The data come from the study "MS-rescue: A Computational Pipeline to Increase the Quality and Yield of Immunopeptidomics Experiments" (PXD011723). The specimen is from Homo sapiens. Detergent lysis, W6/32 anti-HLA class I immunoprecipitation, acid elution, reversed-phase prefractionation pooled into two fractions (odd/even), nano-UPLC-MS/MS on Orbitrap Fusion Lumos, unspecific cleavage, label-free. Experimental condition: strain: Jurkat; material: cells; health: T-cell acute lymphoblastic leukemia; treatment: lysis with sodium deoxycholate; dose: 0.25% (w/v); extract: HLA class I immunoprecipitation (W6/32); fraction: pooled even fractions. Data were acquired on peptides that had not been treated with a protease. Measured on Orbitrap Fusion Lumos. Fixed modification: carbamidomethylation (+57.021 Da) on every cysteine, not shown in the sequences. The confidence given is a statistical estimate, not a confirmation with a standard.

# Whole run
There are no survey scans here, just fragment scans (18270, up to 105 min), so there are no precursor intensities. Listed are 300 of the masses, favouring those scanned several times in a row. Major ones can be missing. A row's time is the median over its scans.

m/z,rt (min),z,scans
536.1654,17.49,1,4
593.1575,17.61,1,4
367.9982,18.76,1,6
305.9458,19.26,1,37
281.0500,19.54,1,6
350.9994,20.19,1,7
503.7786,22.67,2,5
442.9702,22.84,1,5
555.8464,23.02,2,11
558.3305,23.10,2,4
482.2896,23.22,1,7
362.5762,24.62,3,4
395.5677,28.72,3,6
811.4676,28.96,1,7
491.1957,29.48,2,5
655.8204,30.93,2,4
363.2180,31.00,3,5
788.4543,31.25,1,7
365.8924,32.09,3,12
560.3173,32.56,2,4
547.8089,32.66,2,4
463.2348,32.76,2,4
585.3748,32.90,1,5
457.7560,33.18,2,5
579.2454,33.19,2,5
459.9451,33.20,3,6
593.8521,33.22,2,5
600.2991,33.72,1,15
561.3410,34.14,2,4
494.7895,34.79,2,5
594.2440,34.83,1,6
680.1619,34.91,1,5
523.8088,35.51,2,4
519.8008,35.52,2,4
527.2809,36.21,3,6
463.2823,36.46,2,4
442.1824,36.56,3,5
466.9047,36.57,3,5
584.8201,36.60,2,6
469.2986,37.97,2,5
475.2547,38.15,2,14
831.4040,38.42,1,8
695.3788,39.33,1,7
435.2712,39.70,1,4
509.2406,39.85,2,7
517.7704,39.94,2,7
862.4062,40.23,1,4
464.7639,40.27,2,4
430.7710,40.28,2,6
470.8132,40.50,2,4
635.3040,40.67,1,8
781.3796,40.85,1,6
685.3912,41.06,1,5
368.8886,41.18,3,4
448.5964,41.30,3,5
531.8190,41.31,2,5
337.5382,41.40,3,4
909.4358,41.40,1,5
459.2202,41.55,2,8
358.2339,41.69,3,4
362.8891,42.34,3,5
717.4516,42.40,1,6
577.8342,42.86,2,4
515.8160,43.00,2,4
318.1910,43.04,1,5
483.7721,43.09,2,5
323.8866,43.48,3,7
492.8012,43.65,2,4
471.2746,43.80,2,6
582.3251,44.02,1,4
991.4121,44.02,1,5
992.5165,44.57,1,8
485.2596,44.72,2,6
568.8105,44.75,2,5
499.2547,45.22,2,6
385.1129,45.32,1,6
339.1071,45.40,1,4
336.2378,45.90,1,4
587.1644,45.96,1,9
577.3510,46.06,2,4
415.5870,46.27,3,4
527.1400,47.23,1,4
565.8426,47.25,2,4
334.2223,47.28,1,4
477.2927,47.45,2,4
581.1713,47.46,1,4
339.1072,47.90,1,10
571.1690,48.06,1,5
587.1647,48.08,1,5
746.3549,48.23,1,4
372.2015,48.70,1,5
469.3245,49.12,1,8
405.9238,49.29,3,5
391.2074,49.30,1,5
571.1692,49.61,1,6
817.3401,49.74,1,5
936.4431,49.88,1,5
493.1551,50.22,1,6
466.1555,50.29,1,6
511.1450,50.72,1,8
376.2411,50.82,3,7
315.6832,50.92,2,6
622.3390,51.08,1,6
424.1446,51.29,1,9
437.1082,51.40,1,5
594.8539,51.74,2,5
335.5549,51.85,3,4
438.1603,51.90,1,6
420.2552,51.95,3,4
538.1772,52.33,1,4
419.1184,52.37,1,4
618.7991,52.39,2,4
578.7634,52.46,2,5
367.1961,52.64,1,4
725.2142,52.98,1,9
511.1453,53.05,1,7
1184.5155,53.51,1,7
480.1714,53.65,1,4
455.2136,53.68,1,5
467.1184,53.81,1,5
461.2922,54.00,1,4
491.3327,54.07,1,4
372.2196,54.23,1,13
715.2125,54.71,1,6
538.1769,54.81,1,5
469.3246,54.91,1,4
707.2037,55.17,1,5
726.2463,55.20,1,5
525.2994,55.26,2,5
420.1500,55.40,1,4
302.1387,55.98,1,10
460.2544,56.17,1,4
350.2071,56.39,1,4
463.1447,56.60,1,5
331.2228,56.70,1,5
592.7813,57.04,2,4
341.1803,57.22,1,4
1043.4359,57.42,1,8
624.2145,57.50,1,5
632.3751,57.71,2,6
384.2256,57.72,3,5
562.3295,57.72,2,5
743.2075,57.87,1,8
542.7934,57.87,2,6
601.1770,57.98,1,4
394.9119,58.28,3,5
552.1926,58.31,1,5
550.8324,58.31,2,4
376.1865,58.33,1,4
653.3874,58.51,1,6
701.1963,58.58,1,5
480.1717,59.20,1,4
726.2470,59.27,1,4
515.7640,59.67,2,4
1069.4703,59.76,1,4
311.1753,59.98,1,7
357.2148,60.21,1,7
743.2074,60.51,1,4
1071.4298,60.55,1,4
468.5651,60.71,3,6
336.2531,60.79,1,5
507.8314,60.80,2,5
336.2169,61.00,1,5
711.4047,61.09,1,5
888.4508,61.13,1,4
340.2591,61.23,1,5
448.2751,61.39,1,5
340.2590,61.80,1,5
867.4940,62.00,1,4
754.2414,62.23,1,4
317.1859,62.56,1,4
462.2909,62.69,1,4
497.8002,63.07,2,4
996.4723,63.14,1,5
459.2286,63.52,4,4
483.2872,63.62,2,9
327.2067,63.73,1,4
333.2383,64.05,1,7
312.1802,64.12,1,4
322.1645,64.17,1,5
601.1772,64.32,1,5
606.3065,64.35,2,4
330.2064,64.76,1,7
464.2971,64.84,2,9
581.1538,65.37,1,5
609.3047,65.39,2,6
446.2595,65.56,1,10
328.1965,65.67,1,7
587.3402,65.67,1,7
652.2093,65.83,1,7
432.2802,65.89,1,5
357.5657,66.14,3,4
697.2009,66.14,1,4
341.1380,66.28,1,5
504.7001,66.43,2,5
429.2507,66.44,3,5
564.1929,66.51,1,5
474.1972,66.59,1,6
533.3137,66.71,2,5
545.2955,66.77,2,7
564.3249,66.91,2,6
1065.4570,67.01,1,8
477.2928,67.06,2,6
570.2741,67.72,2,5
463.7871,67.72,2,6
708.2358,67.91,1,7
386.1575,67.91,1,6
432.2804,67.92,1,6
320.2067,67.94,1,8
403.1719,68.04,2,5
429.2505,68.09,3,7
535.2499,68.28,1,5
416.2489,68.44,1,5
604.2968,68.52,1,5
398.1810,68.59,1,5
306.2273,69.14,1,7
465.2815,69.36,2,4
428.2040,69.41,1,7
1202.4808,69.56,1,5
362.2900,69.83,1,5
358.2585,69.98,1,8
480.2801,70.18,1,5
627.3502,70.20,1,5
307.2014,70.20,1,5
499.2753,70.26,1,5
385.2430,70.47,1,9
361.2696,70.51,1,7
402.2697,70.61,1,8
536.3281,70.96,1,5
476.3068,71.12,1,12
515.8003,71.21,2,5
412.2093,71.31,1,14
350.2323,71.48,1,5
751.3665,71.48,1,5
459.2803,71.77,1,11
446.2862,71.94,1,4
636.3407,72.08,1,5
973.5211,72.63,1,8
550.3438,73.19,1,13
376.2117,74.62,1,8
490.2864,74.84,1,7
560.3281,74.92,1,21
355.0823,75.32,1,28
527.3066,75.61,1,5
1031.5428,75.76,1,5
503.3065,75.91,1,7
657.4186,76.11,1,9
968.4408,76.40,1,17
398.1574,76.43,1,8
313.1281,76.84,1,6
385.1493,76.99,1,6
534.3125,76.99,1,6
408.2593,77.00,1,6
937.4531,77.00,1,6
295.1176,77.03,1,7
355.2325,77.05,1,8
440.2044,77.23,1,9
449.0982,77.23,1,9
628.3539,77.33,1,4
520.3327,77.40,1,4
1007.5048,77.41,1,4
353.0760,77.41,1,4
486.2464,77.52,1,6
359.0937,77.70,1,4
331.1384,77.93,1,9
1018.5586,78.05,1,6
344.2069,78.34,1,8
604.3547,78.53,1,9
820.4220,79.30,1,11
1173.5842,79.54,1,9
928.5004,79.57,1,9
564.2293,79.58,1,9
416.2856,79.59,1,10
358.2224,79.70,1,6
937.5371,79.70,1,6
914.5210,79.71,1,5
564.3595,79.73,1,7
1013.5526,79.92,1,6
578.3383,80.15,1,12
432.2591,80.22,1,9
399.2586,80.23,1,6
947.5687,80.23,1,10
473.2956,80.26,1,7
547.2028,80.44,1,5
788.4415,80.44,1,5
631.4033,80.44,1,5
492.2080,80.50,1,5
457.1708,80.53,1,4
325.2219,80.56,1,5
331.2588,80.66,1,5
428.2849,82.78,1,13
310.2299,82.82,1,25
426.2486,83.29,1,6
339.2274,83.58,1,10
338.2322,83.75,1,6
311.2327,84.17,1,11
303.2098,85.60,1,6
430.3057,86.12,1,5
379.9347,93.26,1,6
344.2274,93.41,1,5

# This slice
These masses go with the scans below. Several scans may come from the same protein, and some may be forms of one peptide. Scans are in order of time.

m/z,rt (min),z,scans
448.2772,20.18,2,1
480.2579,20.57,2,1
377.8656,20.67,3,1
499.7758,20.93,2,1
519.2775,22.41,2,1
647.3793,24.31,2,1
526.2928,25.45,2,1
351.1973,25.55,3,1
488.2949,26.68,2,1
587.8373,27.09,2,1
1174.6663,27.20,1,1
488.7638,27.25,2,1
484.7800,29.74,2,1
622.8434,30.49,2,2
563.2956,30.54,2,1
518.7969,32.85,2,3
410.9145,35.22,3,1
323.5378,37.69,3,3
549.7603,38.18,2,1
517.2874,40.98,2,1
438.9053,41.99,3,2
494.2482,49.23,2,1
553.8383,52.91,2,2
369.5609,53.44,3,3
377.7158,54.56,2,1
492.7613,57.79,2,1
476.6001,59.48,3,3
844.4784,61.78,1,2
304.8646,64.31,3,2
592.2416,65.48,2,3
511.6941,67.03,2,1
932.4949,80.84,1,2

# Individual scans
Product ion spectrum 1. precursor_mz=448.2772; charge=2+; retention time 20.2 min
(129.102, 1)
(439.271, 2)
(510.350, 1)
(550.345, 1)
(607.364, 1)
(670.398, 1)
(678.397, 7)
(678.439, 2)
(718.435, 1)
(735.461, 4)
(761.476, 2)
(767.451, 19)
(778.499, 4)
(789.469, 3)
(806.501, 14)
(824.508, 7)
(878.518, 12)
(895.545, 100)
Best match: KPRKPAGAA
Certainty: almost certain
Peak labels: 670.398 is y7; 767.451 is y8; 510.350 is b4; 678.439 is b6; 735.461 is b7; 806.501 is b8; 718.435 is b7-NH3; 789.469 is b8-NH3; 778.499 is a8; 439.271 is parent-H2O++; 895.545 is parent; 550.345 is internal PRKPA; 607.364 is internal PRKPAG

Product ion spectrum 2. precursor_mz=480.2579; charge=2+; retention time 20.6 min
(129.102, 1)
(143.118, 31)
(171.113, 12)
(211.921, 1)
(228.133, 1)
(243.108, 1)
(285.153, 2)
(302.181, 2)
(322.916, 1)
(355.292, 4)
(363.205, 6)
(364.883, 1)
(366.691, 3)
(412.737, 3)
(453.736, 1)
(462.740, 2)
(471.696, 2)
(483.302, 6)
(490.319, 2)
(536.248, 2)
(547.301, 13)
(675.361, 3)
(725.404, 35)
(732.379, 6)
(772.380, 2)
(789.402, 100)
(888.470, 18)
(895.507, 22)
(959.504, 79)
Best match: AVGGQPRM(ox)K
Certainty: more likely than not
Could also be: GLGGQLMRQ [less likely]
More than one sequence is compatible with the scan.
Peak labels for the leading candidate: 547.301 is y4; 675.361 is y5; 732.379 is y6; 366.691 is y6++; 789.402 is y7; 888.470 is y8; 171.113 is b2; 228.133 is b3; 285.153 is b4; 129.102 is y1-H2O; 483.302 is y4-CH4SO; 725.404 is y7-CH4SO; 772.380 is y7-NH3; 143.118 is a2; 959.504 is parent; 243.108 is internal GGQ

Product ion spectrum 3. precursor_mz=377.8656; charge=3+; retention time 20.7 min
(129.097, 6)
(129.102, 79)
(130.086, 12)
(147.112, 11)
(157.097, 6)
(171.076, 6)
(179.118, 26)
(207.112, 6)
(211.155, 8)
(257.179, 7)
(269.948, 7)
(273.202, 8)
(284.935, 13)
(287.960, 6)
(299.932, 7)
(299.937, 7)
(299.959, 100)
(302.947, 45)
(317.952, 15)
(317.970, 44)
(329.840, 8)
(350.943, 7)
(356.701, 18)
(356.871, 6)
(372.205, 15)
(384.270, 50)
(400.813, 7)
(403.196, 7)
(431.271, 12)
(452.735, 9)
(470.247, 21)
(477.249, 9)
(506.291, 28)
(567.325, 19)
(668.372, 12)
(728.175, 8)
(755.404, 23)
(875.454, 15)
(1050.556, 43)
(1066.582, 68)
Best match: KM(ox)TSTTRYK
Certainty: highly likely
Peak labels: 147.112 is y1; 567.325 is y4; 668.372 is y5; 755.404 is y6; 129.102 is y1-H2O; 130.086 is y1-NH3; 403.196 is b7-NH3++

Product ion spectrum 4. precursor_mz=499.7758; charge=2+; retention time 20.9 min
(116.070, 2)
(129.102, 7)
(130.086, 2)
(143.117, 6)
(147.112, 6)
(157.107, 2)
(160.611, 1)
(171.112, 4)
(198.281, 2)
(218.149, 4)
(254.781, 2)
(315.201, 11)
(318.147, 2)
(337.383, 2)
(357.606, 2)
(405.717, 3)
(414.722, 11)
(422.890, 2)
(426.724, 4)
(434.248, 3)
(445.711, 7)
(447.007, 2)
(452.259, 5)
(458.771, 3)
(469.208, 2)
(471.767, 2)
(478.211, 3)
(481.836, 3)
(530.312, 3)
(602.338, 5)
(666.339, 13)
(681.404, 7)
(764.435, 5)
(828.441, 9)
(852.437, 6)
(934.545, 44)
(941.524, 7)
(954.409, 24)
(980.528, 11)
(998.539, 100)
Best match: GLM(ox)TKHPAK
Certainty: almost certain
Peak labels: 147.112 is y1; 218.149 is y2; 315.201 is y3; 452.259 is y4; 681.404 is y6; 828.441 is y7; 414.722 is y7++; 941.524 is y8; 171.112 is b2; 318.147 is b3; 852.437 is b8; 426.724 is b8++; 129.102 is y1-H2O; 130.086 is y1-NH3; 434.248 is y4-H2O; 764.435 is y7-CH4SO; 405.717 is y7-H2O++; 666.339 is b6-H2O; 143.117 is a2; 998.539 is parent

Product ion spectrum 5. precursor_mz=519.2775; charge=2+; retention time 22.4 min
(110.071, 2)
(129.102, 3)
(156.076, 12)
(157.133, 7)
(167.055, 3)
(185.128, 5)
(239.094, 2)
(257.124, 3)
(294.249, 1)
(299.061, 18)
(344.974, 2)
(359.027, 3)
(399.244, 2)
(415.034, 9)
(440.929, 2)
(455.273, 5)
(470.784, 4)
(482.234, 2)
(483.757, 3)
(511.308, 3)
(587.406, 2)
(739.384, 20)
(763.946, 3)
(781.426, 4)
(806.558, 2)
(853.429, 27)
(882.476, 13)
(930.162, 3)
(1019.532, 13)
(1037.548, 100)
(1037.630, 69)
Best match: ALNPRTQTH
Certainty: almost certain
Peak labels: 156.076 is y1; 257.124 is y2; 739.384 is y6; 853.429 is y7; 483.757 is y8++; 185.128 is b2; 781.426 is b7; 882.476 is b8; 157.133 is a2; 1037.548 is parent; 110.071 is imm. H

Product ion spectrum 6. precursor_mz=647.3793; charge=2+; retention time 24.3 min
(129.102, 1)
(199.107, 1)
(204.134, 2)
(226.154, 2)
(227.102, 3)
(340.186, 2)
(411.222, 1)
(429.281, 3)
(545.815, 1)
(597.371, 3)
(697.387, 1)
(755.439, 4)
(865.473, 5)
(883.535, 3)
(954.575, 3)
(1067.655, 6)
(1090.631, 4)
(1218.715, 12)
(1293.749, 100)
Best match: PELAKSAPAPKKG
Certainty: almost certain
Peak labels: 204.134 is y2; 429.281 is y4; 597.371 is y6; 755.439 is y8; 883.535 is y9; 954.575 is y10; 1067.655 is y11; 227.102 is b2; 340.186 is b3; 411.222 is b4; 697.387 is b7; 865.473 is b9; 1090.631 is b11; 545.815 is b11++; 1218.715 is b12; 199.107 is a2; 1293.749 is parent

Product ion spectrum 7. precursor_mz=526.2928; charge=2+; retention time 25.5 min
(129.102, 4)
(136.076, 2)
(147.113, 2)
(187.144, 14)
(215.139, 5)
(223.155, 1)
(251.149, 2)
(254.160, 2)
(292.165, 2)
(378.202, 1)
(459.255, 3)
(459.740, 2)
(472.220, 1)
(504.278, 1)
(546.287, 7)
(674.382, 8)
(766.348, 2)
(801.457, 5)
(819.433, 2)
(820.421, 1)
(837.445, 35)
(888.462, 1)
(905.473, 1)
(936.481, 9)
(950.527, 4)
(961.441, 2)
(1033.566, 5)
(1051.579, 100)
Best match: TLYKSPSQK
Certainty: almost certain
Peak labels: 147.113 is y1; 459.255 is y4; 546.287 is y5; 674.382 is y6; 837.445 is y7; 950.527 is y8; 215.139 is b2; 378.202 is b3; 905.473 is b8; 129.102 is y1-H2O; 819.433 is y7-H2O; 820.421 is y7-NH3; 187.144 is a2; 1051.579 is parent; 136.076 is imm. Y

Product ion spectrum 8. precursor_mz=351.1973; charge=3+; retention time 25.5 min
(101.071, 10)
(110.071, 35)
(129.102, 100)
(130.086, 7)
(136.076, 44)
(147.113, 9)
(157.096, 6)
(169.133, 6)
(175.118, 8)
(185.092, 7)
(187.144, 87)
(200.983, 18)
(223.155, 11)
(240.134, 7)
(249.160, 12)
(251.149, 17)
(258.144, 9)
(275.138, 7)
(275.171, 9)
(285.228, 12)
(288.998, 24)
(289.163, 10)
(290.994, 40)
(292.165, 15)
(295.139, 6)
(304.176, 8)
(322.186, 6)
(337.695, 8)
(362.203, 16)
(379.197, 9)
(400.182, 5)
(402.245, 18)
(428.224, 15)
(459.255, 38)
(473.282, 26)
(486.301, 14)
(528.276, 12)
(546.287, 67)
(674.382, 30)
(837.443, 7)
The same neutral mass as scan 7, in a different charge state and at about the same time. The peaks in common include scan 7's y1, y4, y5, y6 and y7.
Best match: TLYKSPSQK
Certainty: almost certain
Peak labels: 147.113 is y1; 275.171 is y2; 362.203 is y3; 459.255 is y4; 546.287 is y5; 674.382 is y6; 337.695 is y6++; 837.443 is y7; 129.102 is y1-H2O; 130.086 is y1-NH3; 258.144 is y2-NH3; 528.276 is y5-H2O; 187.144 is a2; 157.096 is internal SP-CO; 185.092 is internal SP; 292.165 is internal YK; 379.197 is internal YKS; 400.182 is internal SPSQ; 101.071 is imm. Q; 136.076 is imm. Y

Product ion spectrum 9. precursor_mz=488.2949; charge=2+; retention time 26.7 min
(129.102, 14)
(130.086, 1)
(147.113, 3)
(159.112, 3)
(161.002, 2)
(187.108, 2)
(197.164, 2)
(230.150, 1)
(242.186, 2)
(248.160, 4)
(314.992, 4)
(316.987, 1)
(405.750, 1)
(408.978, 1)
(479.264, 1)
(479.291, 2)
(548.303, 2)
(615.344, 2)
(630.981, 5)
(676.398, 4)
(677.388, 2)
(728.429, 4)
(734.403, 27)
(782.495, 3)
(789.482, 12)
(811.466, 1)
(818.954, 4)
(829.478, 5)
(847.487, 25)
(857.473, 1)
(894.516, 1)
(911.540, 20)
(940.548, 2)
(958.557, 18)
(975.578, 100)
Best match: KLGSQTLTK
Certainty: almost certain
Peak labels: 147.113 is y1; 248.160 is y2; 677.388 is y6; 734.403 is y7; 847.487 is y8; 242.186 is b2; 615.344 is b6; 728.429 is b7; 829.478 is b8; 129.102 is y1-H2O; 130.086 is y1-NH3; 230.150 is y2-H2O; 811.466 is b8-H2O; 479.291 is parent-H2O++; 975.578 is parent

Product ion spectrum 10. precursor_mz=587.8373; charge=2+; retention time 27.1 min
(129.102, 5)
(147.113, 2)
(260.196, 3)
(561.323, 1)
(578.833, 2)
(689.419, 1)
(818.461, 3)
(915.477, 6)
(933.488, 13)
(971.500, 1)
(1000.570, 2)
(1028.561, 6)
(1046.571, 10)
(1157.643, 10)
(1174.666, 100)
Best match: KIDEKTAELK
Certainty: almost certain
Peak labels: 147.113 is y1; 260.196 is y2; 561.323 is y5; 689.419 is y6; 818.461 is y7; 933.488 is y8; 1046.571 is y9; 915.477 is b8; 1028.561 is b9; 129.102 is y1-H2O; 1000.570 is a9; 578.833 is parent-H2O++; 1174.666 is parent

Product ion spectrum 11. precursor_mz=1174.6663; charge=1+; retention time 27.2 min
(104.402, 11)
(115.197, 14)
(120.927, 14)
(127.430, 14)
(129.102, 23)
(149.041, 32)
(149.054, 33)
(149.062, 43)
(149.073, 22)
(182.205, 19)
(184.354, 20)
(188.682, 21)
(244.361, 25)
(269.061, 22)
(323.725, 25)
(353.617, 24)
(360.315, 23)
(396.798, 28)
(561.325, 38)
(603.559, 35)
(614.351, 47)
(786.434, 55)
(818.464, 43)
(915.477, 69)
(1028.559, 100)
Same neutral mass as scan 10, at another charge and at about the same time. Shared peaks include scan 10's b8, b9, y5 and y7.
Best match: KIDEKTAELK
Certainty: almost certain
Peak labels: 561.325 is y5; 818.464 is y7; 614.351 is b5; 786.434 is b7; 915.477 is b8; 1028.559 is b9; 129.102 is y1-H2O

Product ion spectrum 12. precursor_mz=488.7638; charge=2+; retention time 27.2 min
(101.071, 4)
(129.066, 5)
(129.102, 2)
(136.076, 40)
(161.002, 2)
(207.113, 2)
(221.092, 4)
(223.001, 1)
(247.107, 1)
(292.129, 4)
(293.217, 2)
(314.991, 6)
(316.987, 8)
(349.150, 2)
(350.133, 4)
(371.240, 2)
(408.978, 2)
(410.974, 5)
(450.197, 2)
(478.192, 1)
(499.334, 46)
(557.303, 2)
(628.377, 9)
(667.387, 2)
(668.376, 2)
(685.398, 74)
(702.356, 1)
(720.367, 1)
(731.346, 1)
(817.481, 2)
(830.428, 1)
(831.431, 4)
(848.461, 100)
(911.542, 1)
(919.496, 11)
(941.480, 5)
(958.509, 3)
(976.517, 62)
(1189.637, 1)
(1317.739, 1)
Best match: GAYGEPRVK
Certainty: almost certain
Peak labels: 499.334 is y4; 628.377 is y5; 685.398 is y6; 848.461 is y7; 919.496 is y8; 129.066 is b2; 292.129 is b3; 349.150 is b4; 478.192 is b5; 731.346 is b7; 129.102 is y1-H2O; 667.387 is y6-H2O; 668.376 is y6-NH3; 831.431 is y7-NH3; 101.071 is a2; 450.197 is a5; 976.517 is parent; 221.092 is internal YG; 350.133 is internal YGE; 136.076 is imm. Y

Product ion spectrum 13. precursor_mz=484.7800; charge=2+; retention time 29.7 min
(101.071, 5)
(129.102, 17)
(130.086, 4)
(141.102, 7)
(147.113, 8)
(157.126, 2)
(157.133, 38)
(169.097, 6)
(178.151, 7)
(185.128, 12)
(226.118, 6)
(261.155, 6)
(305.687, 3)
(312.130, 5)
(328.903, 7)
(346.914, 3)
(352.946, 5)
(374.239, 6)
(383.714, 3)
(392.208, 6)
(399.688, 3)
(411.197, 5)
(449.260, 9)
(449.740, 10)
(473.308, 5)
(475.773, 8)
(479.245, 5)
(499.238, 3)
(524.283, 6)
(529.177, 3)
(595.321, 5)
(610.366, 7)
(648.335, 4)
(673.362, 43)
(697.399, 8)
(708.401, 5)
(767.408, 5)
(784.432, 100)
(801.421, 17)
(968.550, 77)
Best match: ALSSHVLNK
Certainty: almost certain
Peak labels: 147.113 is y1; 261.155 is y2; 374.239 is y3; 473.308 is y4; 610.366 is y5; 305.687 is y5++; 697.399 is y6; 784.432 is y7; 449.260 is y8++; 185.128 is b2; 595.321 is b6; 708.401 is b7; 129.102 is y1-H2O; 130.086 is y1-NH3; 767.408 is y7-NH3; 383.714 is y7-H2O++; 157.133 is a2; 475.773 is parent-H2O++; 968.550 is parent; 312.130 is internal SSH; 411.197 is internal SSHV

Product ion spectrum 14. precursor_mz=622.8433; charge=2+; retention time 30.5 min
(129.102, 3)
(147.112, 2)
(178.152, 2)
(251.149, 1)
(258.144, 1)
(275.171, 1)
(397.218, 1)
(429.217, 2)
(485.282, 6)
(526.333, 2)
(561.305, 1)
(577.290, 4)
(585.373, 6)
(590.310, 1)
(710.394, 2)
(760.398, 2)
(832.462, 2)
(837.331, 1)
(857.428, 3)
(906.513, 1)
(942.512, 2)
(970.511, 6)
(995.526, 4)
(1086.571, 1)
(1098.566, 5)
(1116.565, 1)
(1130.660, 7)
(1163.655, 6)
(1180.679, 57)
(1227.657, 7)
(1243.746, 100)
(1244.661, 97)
Best match: RTLNPQM(ox)LQK
Certainty: highly likely
Peak labels: 147.112 is y1; 275.171 is y2; 760.398 is y6; 485.282 is b4; 710.394 is b6; 857.428 is b7; 429.217 is b7++; 970.511 is b8; 1098.566 is b9; 129.102 is y1-H2O; 258.144 is y2-NH3; 906.513 is b8-CH4SO; 942.512 is a8

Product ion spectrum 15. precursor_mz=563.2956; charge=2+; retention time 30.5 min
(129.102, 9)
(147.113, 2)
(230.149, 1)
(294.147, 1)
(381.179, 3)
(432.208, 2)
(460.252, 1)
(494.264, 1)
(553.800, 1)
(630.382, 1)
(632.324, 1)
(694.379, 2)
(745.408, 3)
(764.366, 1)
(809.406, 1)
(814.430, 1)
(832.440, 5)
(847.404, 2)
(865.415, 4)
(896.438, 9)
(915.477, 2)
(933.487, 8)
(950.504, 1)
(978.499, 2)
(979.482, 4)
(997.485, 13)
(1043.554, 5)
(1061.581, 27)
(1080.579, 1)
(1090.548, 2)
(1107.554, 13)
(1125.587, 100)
Best match: KTSDSLLSM(ox)K
Certainty: almost certain
Peak labels: 147.113 is y1; 294.147 is y2; 381.179 is y3; 494.264 is y4; 694.379 is y6; 809.406 is y7; 896.438 is y8; 997.485 is y9; 230.149 is b2; 432.208 is b4; 632.324 is b6; 745.408 is b7; 832.440 is b8; 979.482 is b9; 129.102 is y1-H2O; 630.382 is y6-CH4SO; 933.487 is y9-CH4SO; 814.430 is b8-H2O; 915.477 is b9-CH4SO; 1125.587 is parent

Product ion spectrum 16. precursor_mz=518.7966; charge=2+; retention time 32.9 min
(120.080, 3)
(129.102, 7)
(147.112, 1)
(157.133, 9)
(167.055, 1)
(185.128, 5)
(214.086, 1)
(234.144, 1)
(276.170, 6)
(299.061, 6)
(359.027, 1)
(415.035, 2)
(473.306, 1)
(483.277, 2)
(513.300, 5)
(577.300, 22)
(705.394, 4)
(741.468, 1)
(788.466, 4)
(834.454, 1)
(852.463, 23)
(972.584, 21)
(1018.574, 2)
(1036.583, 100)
Best match: AIFKPVM(ox)SK
Certainty: almost certain
Peak labels: 147.112 is y1; 234.144 is y2; 577.300 is y5; 705.394 is y6; 852.463 is y7; 483.277 is y8++; 185.128 is b2; 129.102 is y1-H2O; 513.300 is y5-CH4SO; 788.466 is y7-CH4SO; 834.454 is y7-H2O; 157.133 is a2; 1036.583 is parent; 120.080 is imm. F

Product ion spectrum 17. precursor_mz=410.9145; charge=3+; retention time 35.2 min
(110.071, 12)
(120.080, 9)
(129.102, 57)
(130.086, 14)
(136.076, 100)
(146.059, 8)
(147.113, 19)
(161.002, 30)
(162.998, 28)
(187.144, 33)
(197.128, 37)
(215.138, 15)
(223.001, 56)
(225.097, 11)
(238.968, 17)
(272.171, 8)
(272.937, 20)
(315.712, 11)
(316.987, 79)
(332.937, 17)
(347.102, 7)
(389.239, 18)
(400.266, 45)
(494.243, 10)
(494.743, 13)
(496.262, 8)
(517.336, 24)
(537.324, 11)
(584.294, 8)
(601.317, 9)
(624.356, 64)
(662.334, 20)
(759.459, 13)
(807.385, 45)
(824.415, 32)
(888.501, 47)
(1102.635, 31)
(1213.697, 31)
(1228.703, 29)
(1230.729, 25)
Best match: KTLEEIKLEK
Certainty: almost certain
Peak labels: 147.113 is y1; 389.239 is y3; 517.336 is y4; 315.712 is y5++; 759.459 is y6; 888.501 is y7; 1102.635 is y9; 601.317 is b5; 129.102 is y1-H2O; 130.086 is y1-NH3; 584.294 is b5-NH3; 1230.729 is parent

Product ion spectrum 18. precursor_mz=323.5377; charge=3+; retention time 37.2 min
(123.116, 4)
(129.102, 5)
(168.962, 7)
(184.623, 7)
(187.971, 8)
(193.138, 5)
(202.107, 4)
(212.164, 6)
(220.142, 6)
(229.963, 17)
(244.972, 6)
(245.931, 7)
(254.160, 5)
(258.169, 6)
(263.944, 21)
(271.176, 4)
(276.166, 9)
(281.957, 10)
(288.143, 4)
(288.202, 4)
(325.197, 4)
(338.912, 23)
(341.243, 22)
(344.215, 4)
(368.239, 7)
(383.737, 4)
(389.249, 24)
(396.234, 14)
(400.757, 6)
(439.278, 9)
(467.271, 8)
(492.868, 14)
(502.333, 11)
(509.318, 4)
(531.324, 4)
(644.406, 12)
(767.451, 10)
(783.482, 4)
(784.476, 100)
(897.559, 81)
Best match: APRAALTRL
Certainty: almost certain
Peak labels: 288.202 is y2; 389.249 is y3; 502.333 is y4; 644.406 is y6; 400.757 is y7++; 897.559 is y8; 325.197 is b3; 396.234 is b4; 467.271 is b5; 271.176 is y2-NH3; 783.482 is y7-NH3; 368.239 is a4; 439.278 is a5; 509.318 is internal PRAAL

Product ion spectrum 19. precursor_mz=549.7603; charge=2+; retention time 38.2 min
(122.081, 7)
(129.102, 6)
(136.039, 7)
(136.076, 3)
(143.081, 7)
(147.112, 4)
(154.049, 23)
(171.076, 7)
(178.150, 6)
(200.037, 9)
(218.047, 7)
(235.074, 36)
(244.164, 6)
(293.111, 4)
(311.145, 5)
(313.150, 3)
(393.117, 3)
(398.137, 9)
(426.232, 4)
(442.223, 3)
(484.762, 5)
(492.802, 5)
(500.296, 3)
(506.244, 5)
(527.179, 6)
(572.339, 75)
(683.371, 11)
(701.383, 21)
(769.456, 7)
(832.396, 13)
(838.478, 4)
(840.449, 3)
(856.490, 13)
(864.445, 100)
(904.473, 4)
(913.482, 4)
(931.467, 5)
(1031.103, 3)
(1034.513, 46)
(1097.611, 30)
Best match: SM(ox)YEPGSALK
Certainty: almost certain
Peak labels: 147.112 is y1; 572.339 is y6; 701.383 is y7; 864.445 is y8; 506.244 is y9++; 235.074 is b2; 398.137 is b3; 527.179 is b4; 129.102 is y1-H2O; 683.371 is y7-H2O; 171.076 is b2-CH4SO; 293.111 is internal YE; 313.150 is internal PGSA; 426.232 is internal PGSAL; 136.076 is imm. Y

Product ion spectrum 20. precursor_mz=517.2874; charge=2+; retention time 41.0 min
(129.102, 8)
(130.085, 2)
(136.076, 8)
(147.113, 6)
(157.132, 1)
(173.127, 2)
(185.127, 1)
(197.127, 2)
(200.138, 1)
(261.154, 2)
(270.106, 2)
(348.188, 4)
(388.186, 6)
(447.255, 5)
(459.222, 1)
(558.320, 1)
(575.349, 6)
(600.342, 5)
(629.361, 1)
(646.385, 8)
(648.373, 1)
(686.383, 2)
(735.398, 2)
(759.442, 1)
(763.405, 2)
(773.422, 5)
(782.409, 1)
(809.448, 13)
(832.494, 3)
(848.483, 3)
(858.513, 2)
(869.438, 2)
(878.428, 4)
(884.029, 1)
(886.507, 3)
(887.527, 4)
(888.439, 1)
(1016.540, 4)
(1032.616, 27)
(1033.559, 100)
Best match: (pyro)-QLYAKVSNK
Certainty: almost certain
Peak labels: 147.113 is y1; 261.154 is y2; 348.188 is y3; 447.255 is y4; 575.349 is y5; 646.385 is y6; 809.448 is y7; 388.186 is b3; 459.222 is b4; 686.383 is b6; 773.422 is b7; 129.102 is y1-H2O; 130.085 is y1-NH3; 558.320 is y5-NH3; 629.361 is y6-NH3; 197.127 is a2; 1033.559 is parent; 136.076 is imm. Y

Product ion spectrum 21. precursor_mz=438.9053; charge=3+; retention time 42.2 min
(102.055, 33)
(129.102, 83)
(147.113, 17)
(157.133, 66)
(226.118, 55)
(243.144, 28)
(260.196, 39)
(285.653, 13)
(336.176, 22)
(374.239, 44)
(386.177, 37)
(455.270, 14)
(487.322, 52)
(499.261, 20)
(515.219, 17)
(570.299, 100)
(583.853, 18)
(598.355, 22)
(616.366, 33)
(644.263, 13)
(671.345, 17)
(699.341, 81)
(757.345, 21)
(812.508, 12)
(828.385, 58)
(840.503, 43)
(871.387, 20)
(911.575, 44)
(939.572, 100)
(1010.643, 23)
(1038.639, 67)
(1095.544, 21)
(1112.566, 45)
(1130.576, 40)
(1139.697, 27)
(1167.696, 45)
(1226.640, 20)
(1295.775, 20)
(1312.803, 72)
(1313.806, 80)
Best match: AIRNDEELNKL
Certainty: almost certain
Peak labels: 260.196 is y2; 374.239 is y3; 487.322 is y4; 616.366 is y5; 1130.576 is y9; 455.270 is b4; 570.299 is b5; 285.653 is b5++; 699.341 is b6; 828.385 is b7; 598.355 is y5-H2O; 1112.566 is y9-H2O; 1226.640 is y10-NH3; 157.133 is a2; 671.345 is a6; 386.177 is internal RND; 499.261 is internal IRND; 515.219 is internal RNDE; 102.055 is imm. E

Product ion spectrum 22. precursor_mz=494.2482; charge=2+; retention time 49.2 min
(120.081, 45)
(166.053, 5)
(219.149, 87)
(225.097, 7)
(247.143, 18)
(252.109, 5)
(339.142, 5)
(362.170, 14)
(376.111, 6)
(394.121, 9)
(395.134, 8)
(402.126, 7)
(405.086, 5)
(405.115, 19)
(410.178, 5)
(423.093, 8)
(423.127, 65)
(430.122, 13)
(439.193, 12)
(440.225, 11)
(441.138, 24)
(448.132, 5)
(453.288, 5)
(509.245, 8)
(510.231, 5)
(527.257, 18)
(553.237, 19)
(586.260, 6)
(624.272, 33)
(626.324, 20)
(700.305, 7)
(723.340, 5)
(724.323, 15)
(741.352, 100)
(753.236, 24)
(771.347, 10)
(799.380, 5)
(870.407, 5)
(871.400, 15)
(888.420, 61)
Best match: VFDVSHNAV
Certainty: almost certain
Peak labels: 440.225 is y4; 527.257 is y5; 626.324 is y6; 741.352 is y7; 888.420 is y8; 247.143 is b2; 362.170 is b3; 799.380 is b7; 870.407 is b8; 509.245 is y5-H2O; 510.231 is y5-NH3; 723.340 is y7-H2O; 724.323 is y7-NH3; 871.400 is y8-NH3; 219.149 is a2; 225.097 is internal SH; 252.109 is internal HN; 339.142 is internal SHN; 410.178 is internal SHNA; 439.193 is internal DVSH; 120.081 is imm. F

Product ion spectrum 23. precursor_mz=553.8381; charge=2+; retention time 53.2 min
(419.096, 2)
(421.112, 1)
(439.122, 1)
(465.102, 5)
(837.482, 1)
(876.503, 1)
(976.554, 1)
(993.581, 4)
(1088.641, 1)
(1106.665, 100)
Best match: IRSSYIRVL
Certainty: highly likely
Peak labels: 837.482 is y7; 993.581 is y8; 876.503 is b7; 976.554 is y8-NH3; 1106.665 is parent

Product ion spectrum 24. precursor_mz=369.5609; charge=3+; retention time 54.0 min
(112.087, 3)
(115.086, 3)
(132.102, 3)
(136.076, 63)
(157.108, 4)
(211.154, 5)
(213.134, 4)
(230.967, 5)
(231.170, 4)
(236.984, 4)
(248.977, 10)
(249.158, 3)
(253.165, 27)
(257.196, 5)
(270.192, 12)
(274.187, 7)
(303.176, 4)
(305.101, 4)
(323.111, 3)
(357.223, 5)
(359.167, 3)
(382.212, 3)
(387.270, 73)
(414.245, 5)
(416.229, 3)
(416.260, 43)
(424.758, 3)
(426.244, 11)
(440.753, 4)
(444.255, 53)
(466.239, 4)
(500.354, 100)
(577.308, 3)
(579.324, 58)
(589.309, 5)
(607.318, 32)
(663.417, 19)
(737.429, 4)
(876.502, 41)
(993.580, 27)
Best match: IRSSYIRVL
Certainty: almost certain
Peak labels: 132.102 is y1; 231.170 is y2; 387.270 is y3; 500.354 is y4; 663.417 is y5; 993.580 is y8; 270.192 is b2; 357.223 is b3; 444.255 is b4; 607.318 is b5; 876.502 is b7; 253.165 is b2-NH3; 426.244 is b4-H2O; 589.309 is b5-H2O; 416.260 is a4; 579.324 is a5; 112.087 is imm. R-NH3; 136.076 is imm. Y

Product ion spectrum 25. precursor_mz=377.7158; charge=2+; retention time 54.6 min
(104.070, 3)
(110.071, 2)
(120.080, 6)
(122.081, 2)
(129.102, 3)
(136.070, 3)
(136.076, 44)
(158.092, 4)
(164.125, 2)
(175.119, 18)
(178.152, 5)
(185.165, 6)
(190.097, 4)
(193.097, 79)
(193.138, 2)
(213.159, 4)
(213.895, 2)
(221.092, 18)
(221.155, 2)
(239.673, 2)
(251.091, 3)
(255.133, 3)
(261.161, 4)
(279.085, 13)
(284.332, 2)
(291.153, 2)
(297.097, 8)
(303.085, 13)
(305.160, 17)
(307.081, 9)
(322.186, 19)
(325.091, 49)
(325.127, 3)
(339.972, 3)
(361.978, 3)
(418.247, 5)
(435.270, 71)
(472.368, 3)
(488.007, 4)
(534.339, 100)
Best match: not identified

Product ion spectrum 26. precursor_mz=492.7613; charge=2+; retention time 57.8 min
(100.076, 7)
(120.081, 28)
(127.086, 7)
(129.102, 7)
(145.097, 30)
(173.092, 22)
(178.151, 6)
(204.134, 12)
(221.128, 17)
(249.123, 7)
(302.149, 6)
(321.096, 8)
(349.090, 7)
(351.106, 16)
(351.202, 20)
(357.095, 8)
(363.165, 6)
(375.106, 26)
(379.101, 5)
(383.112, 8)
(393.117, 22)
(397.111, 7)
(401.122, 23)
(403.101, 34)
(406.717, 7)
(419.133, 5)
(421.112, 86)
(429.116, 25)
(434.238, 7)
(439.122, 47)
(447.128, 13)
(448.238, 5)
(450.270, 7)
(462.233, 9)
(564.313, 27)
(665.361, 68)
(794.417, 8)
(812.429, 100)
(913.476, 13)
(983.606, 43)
Best match: ATFTNVFGK
Certainty: almost certain
Peak labels: 204.134 is y2; 351.202 is y3; 450.270 is y4; 564.313 is y5; 665.361 is y6; 812.429 is y7; 406.717 is y7++; 913.476 is y8; 173.092 is b2; 129.102 is y1-H2O; 794.417 is y7-H2O; 448.238 is y8-H2O++; 302.149 is b3-H2O; 145.097 is a2; 221.128 is internal TF-CO; 249.123 is internal TF; 363.165 is internal FTN; 462.233 is internal FTNV; 120.081 is imm. F

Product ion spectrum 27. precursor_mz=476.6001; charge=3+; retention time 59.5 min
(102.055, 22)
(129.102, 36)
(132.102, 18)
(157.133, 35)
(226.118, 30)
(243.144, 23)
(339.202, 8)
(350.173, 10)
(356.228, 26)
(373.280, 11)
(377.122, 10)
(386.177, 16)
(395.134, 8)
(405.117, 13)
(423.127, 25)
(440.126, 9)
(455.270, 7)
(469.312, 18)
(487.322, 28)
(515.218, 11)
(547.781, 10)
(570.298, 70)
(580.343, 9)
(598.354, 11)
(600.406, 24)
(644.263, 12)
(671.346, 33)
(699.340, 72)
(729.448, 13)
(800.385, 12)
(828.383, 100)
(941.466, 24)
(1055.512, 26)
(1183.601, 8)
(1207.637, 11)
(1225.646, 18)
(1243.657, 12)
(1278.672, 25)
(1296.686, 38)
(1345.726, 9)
Against scan 21, the neutral mass is about 113.08 Da heavier. Recurring here: that scan's b4, b5, b6 and b7. Moved by the same mass: scan 21's y2 to 373.280 (y3 here), y3 to 487.322 (y4 here), y4 to 600.406 (y5 here), y5 to 729.448 (y6 here), y9 to 1243.657 (y10 here).
Best match: AIRNDEELNKLL
Certainty: almost certain
Peak labels: 132.102 is y1; 373.280 is y3; 487.322 is y4; 600.406 is y5; 729.448 is y6; 1243.657 is y10; 455.270 is b4; 570.298 is b5; 699.340 is b6; 350.173 is b6++; 828.383 is b7; 941.466 is b8; 1055.512 is b9; 1183.601 is b10; 1296.686 is b11; 469.312 is y4-H2O; 1225.646 is y10-H2O; 1278.672 is b11-H2O; 157.133 is a2; 671.346 is a6; 800.385 is a7; 243.144 is internal NK; 356.228 is internal LNK; 386.177 is internal RND; 515.218 is internal RNDE; 102.055 is imm. E

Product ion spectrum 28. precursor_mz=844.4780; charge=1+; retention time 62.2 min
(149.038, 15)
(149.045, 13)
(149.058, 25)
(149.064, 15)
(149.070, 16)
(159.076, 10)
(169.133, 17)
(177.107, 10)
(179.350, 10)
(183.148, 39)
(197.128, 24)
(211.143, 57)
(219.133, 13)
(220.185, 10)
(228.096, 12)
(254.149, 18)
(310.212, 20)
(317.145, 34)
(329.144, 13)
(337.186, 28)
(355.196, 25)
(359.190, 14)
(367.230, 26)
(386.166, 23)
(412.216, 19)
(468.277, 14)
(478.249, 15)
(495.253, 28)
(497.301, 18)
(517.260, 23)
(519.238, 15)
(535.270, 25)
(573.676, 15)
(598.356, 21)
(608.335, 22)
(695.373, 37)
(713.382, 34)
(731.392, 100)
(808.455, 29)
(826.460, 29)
Best match: LPVGTGTSL
Certainty: almost certain
Peak labels: 219.133 is y2; 478.249 is y5; 535.270 is y6; 731.392 is y8; 211.143 is b2; 310.212 is b3; 367.230 is b4; 468.277 is b5; 713.382 is b8; 359.190 is y4-H2O; 517.260 is y6-H2O; 608.335 is b7-H2O; 695.373 is b8-H2O; 183.148 is a2; 826.460 is parent-H2O; 159.076 is internal GT; 169.133 is internal PV-CO; 197.128 is internal PV; 254.149 is internal PVG; 317.145 is internal GTGT; 355.196 is internal PVGT; 412.216 is internal PVGTG

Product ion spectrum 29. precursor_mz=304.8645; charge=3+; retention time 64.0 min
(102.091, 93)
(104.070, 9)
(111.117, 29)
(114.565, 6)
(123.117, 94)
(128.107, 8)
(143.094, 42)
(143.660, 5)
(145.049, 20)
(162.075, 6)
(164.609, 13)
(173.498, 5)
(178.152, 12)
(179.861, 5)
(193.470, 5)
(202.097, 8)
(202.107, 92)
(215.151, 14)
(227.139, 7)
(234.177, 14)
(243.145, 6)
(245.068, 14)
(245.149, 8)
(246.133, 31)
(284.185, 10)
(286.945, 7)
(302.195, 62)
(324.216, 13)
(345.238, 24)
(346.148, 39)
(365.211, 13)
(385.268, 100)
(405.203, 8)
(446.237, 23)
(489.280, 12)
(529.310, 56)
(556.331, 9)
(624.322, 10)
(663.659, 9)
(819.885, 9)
Best match: not identified

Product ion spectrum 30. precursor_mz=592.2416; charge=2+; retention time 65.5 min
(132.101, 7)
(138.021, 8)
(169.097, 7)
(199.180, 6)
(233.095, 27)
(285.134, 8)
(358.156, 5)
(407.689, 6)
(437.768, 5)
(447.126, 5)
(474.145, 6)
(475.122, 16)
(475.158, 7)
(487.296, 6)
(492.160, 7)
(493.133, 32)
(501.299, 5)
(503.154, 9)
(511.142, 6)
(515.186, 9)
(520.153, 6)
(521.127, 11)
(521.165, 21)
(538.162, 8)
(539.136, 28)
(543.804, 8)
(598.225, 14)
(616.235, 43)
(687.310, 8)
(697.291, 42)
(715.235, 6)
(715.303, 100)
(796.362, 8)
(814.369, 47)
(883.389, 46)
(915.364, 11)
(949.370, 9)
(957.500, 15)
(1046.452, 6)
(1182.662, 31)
Best match: unknown

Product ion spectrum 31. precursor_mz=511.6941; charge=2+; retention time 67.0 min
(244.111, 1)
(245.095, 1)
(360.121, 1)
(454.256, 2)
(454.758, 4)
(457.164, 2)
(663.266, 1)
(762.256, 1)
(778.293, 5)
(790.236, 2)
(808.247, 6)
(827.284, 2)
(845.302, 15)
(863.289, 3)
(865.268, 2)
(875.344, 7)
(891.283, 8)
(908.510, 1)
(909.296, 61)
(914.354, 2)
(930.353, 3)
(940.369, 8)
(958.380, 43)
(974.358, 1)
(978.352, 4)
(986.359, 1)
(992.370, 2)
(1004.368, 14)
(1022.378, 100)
Best match: not identified

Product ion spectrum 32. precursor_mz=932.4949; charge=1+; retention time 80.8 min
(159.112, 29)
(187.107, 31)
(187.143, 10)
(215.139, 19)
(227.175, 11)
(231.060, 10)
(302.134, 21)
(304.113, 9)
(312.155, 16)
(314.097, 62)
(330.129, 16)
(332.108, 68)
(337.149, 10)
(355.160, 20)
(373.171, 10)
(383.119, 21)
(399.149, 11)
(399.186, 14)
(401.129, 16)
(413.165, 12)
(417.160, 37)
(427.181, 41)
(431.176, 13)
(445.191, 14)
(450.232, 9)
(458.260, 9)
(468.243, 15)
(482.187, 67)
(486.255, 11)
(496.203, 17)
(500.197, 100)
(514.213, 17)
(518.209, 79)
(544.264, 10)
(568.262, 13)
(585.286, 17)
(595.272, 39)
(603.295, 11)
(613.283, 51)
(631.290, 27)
Best match: SVDDTIVAL
Certainty: almost certain
Peak labels: 187.107 is b2; 302.134 is b3; 417.160 is b4; 518.209 is b5; 631.290 is b6; 399.149 is b4-H2O; 500.197 is b5-H2O; 613.283 is b6-H2O; 159.112 is a2; 603.295 is a6; 314.097 is internal DDT-H2O; 330.129 is internal VDD; 332.108 is internal DDT; 431.176 is internal VDDT; 445.191 is internal DDTI

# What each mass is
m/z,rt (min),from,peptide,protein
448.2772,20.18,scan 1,KPRKPAGAA,H1-3
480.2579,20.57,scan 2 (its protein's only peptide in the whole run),AVGGQPRM(ox)K (uncertain),"NAPRT, if the peptide is right (rests on one peptide)"
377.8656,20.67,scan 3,KM(ox)TSTTRYK,PRPF40A
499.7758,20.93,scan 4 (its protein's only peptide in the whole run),GLM(ox)TKHPAK,PRKCA (rests on one peptide)
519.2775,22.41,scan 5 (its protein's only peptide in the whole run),ALNPRTQTH,DPYD (rests on one peptide)
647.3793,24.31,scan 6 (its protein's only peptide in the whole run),PELAKSAPAPKKG,H2BC13 (rests on one peptide)
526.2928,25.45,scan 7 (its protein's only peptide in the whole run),TLYKSPSQK,RAD51C (rests on one peptide)
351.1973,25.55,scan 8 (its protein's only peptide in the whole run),TLYKSPSQK,RAD51C (rests on one peptide)
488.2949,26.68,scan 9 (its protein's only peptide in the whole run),KLGSQTLTK,GIMAP2 (rests on one peptide)
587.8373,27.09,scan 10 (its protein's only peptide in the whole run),KIDEKTAELK,NUF2 (rests on one peptide)
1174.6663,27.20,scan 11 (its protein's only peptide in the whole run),KIDEKTAELK,NUF2 (rests on one peptide)
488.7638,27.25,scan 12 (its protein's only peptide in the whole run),GAYGEPRVK,DHCR24 (rests on one peptide)
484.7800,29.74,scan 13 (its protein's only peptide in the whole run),ALSSHVLNK,REV3L (rests on one peptide)
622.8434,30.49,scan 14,RTLNPQM(ox)LQK,SDAD1
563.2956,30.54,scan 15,KTSDSLLSM(ox)K,FANCI
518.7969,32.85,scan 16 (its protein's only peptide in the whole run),AIFKPVM(ox)SK,HDAC1 (rests on one peptide)
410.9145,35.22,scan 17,KTLEEIKLEK,ZC3H11A
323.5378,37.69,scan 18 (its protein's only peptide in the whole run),APRAALTRL,COG7 (rests on one peptide)
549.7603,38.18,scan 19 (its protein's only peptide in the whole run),SM(ox)YEPGSALK,GIT1 (rests on one peptide)
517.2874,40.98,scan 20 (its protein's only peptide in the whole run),(pyro)-QLYAKVSNK,UBASH3A (rests on one peptide)
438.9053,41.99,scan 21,AIRNDEELNKL,H2AC18 (or a close relative)
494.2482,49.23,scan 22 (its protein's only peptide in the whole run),VFDVSHNAV,SEC24A (rests on one peptide)
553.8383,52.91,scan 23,IRSSYIRVL,MCM5
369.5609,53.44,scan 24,IRSSYIRVL,MCM5
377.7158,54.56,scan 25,unknown,-
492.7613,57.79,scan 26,ATFTNVFGK,ANKHD1
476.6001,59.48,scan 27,AIRNDEELNKLL,H2AC18 (or a close relative)
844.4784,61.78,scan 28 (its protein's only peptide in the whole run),LPVGTGTSL,KIAA0586 (rests on one peptide)
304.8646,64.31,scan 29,unknown,-
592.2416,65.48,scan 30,unknown,-
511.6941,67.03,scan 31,unknown,-
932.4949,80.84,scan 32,SVDDTIVAL,NUP98

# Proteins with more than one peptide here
- Scans 21 and 27: 2 peptides of Histone H2A type 2-A (H2AC18, Q6FI13). These scans cover residues 87-98 of its 130 residues. Each could also come from a close relative.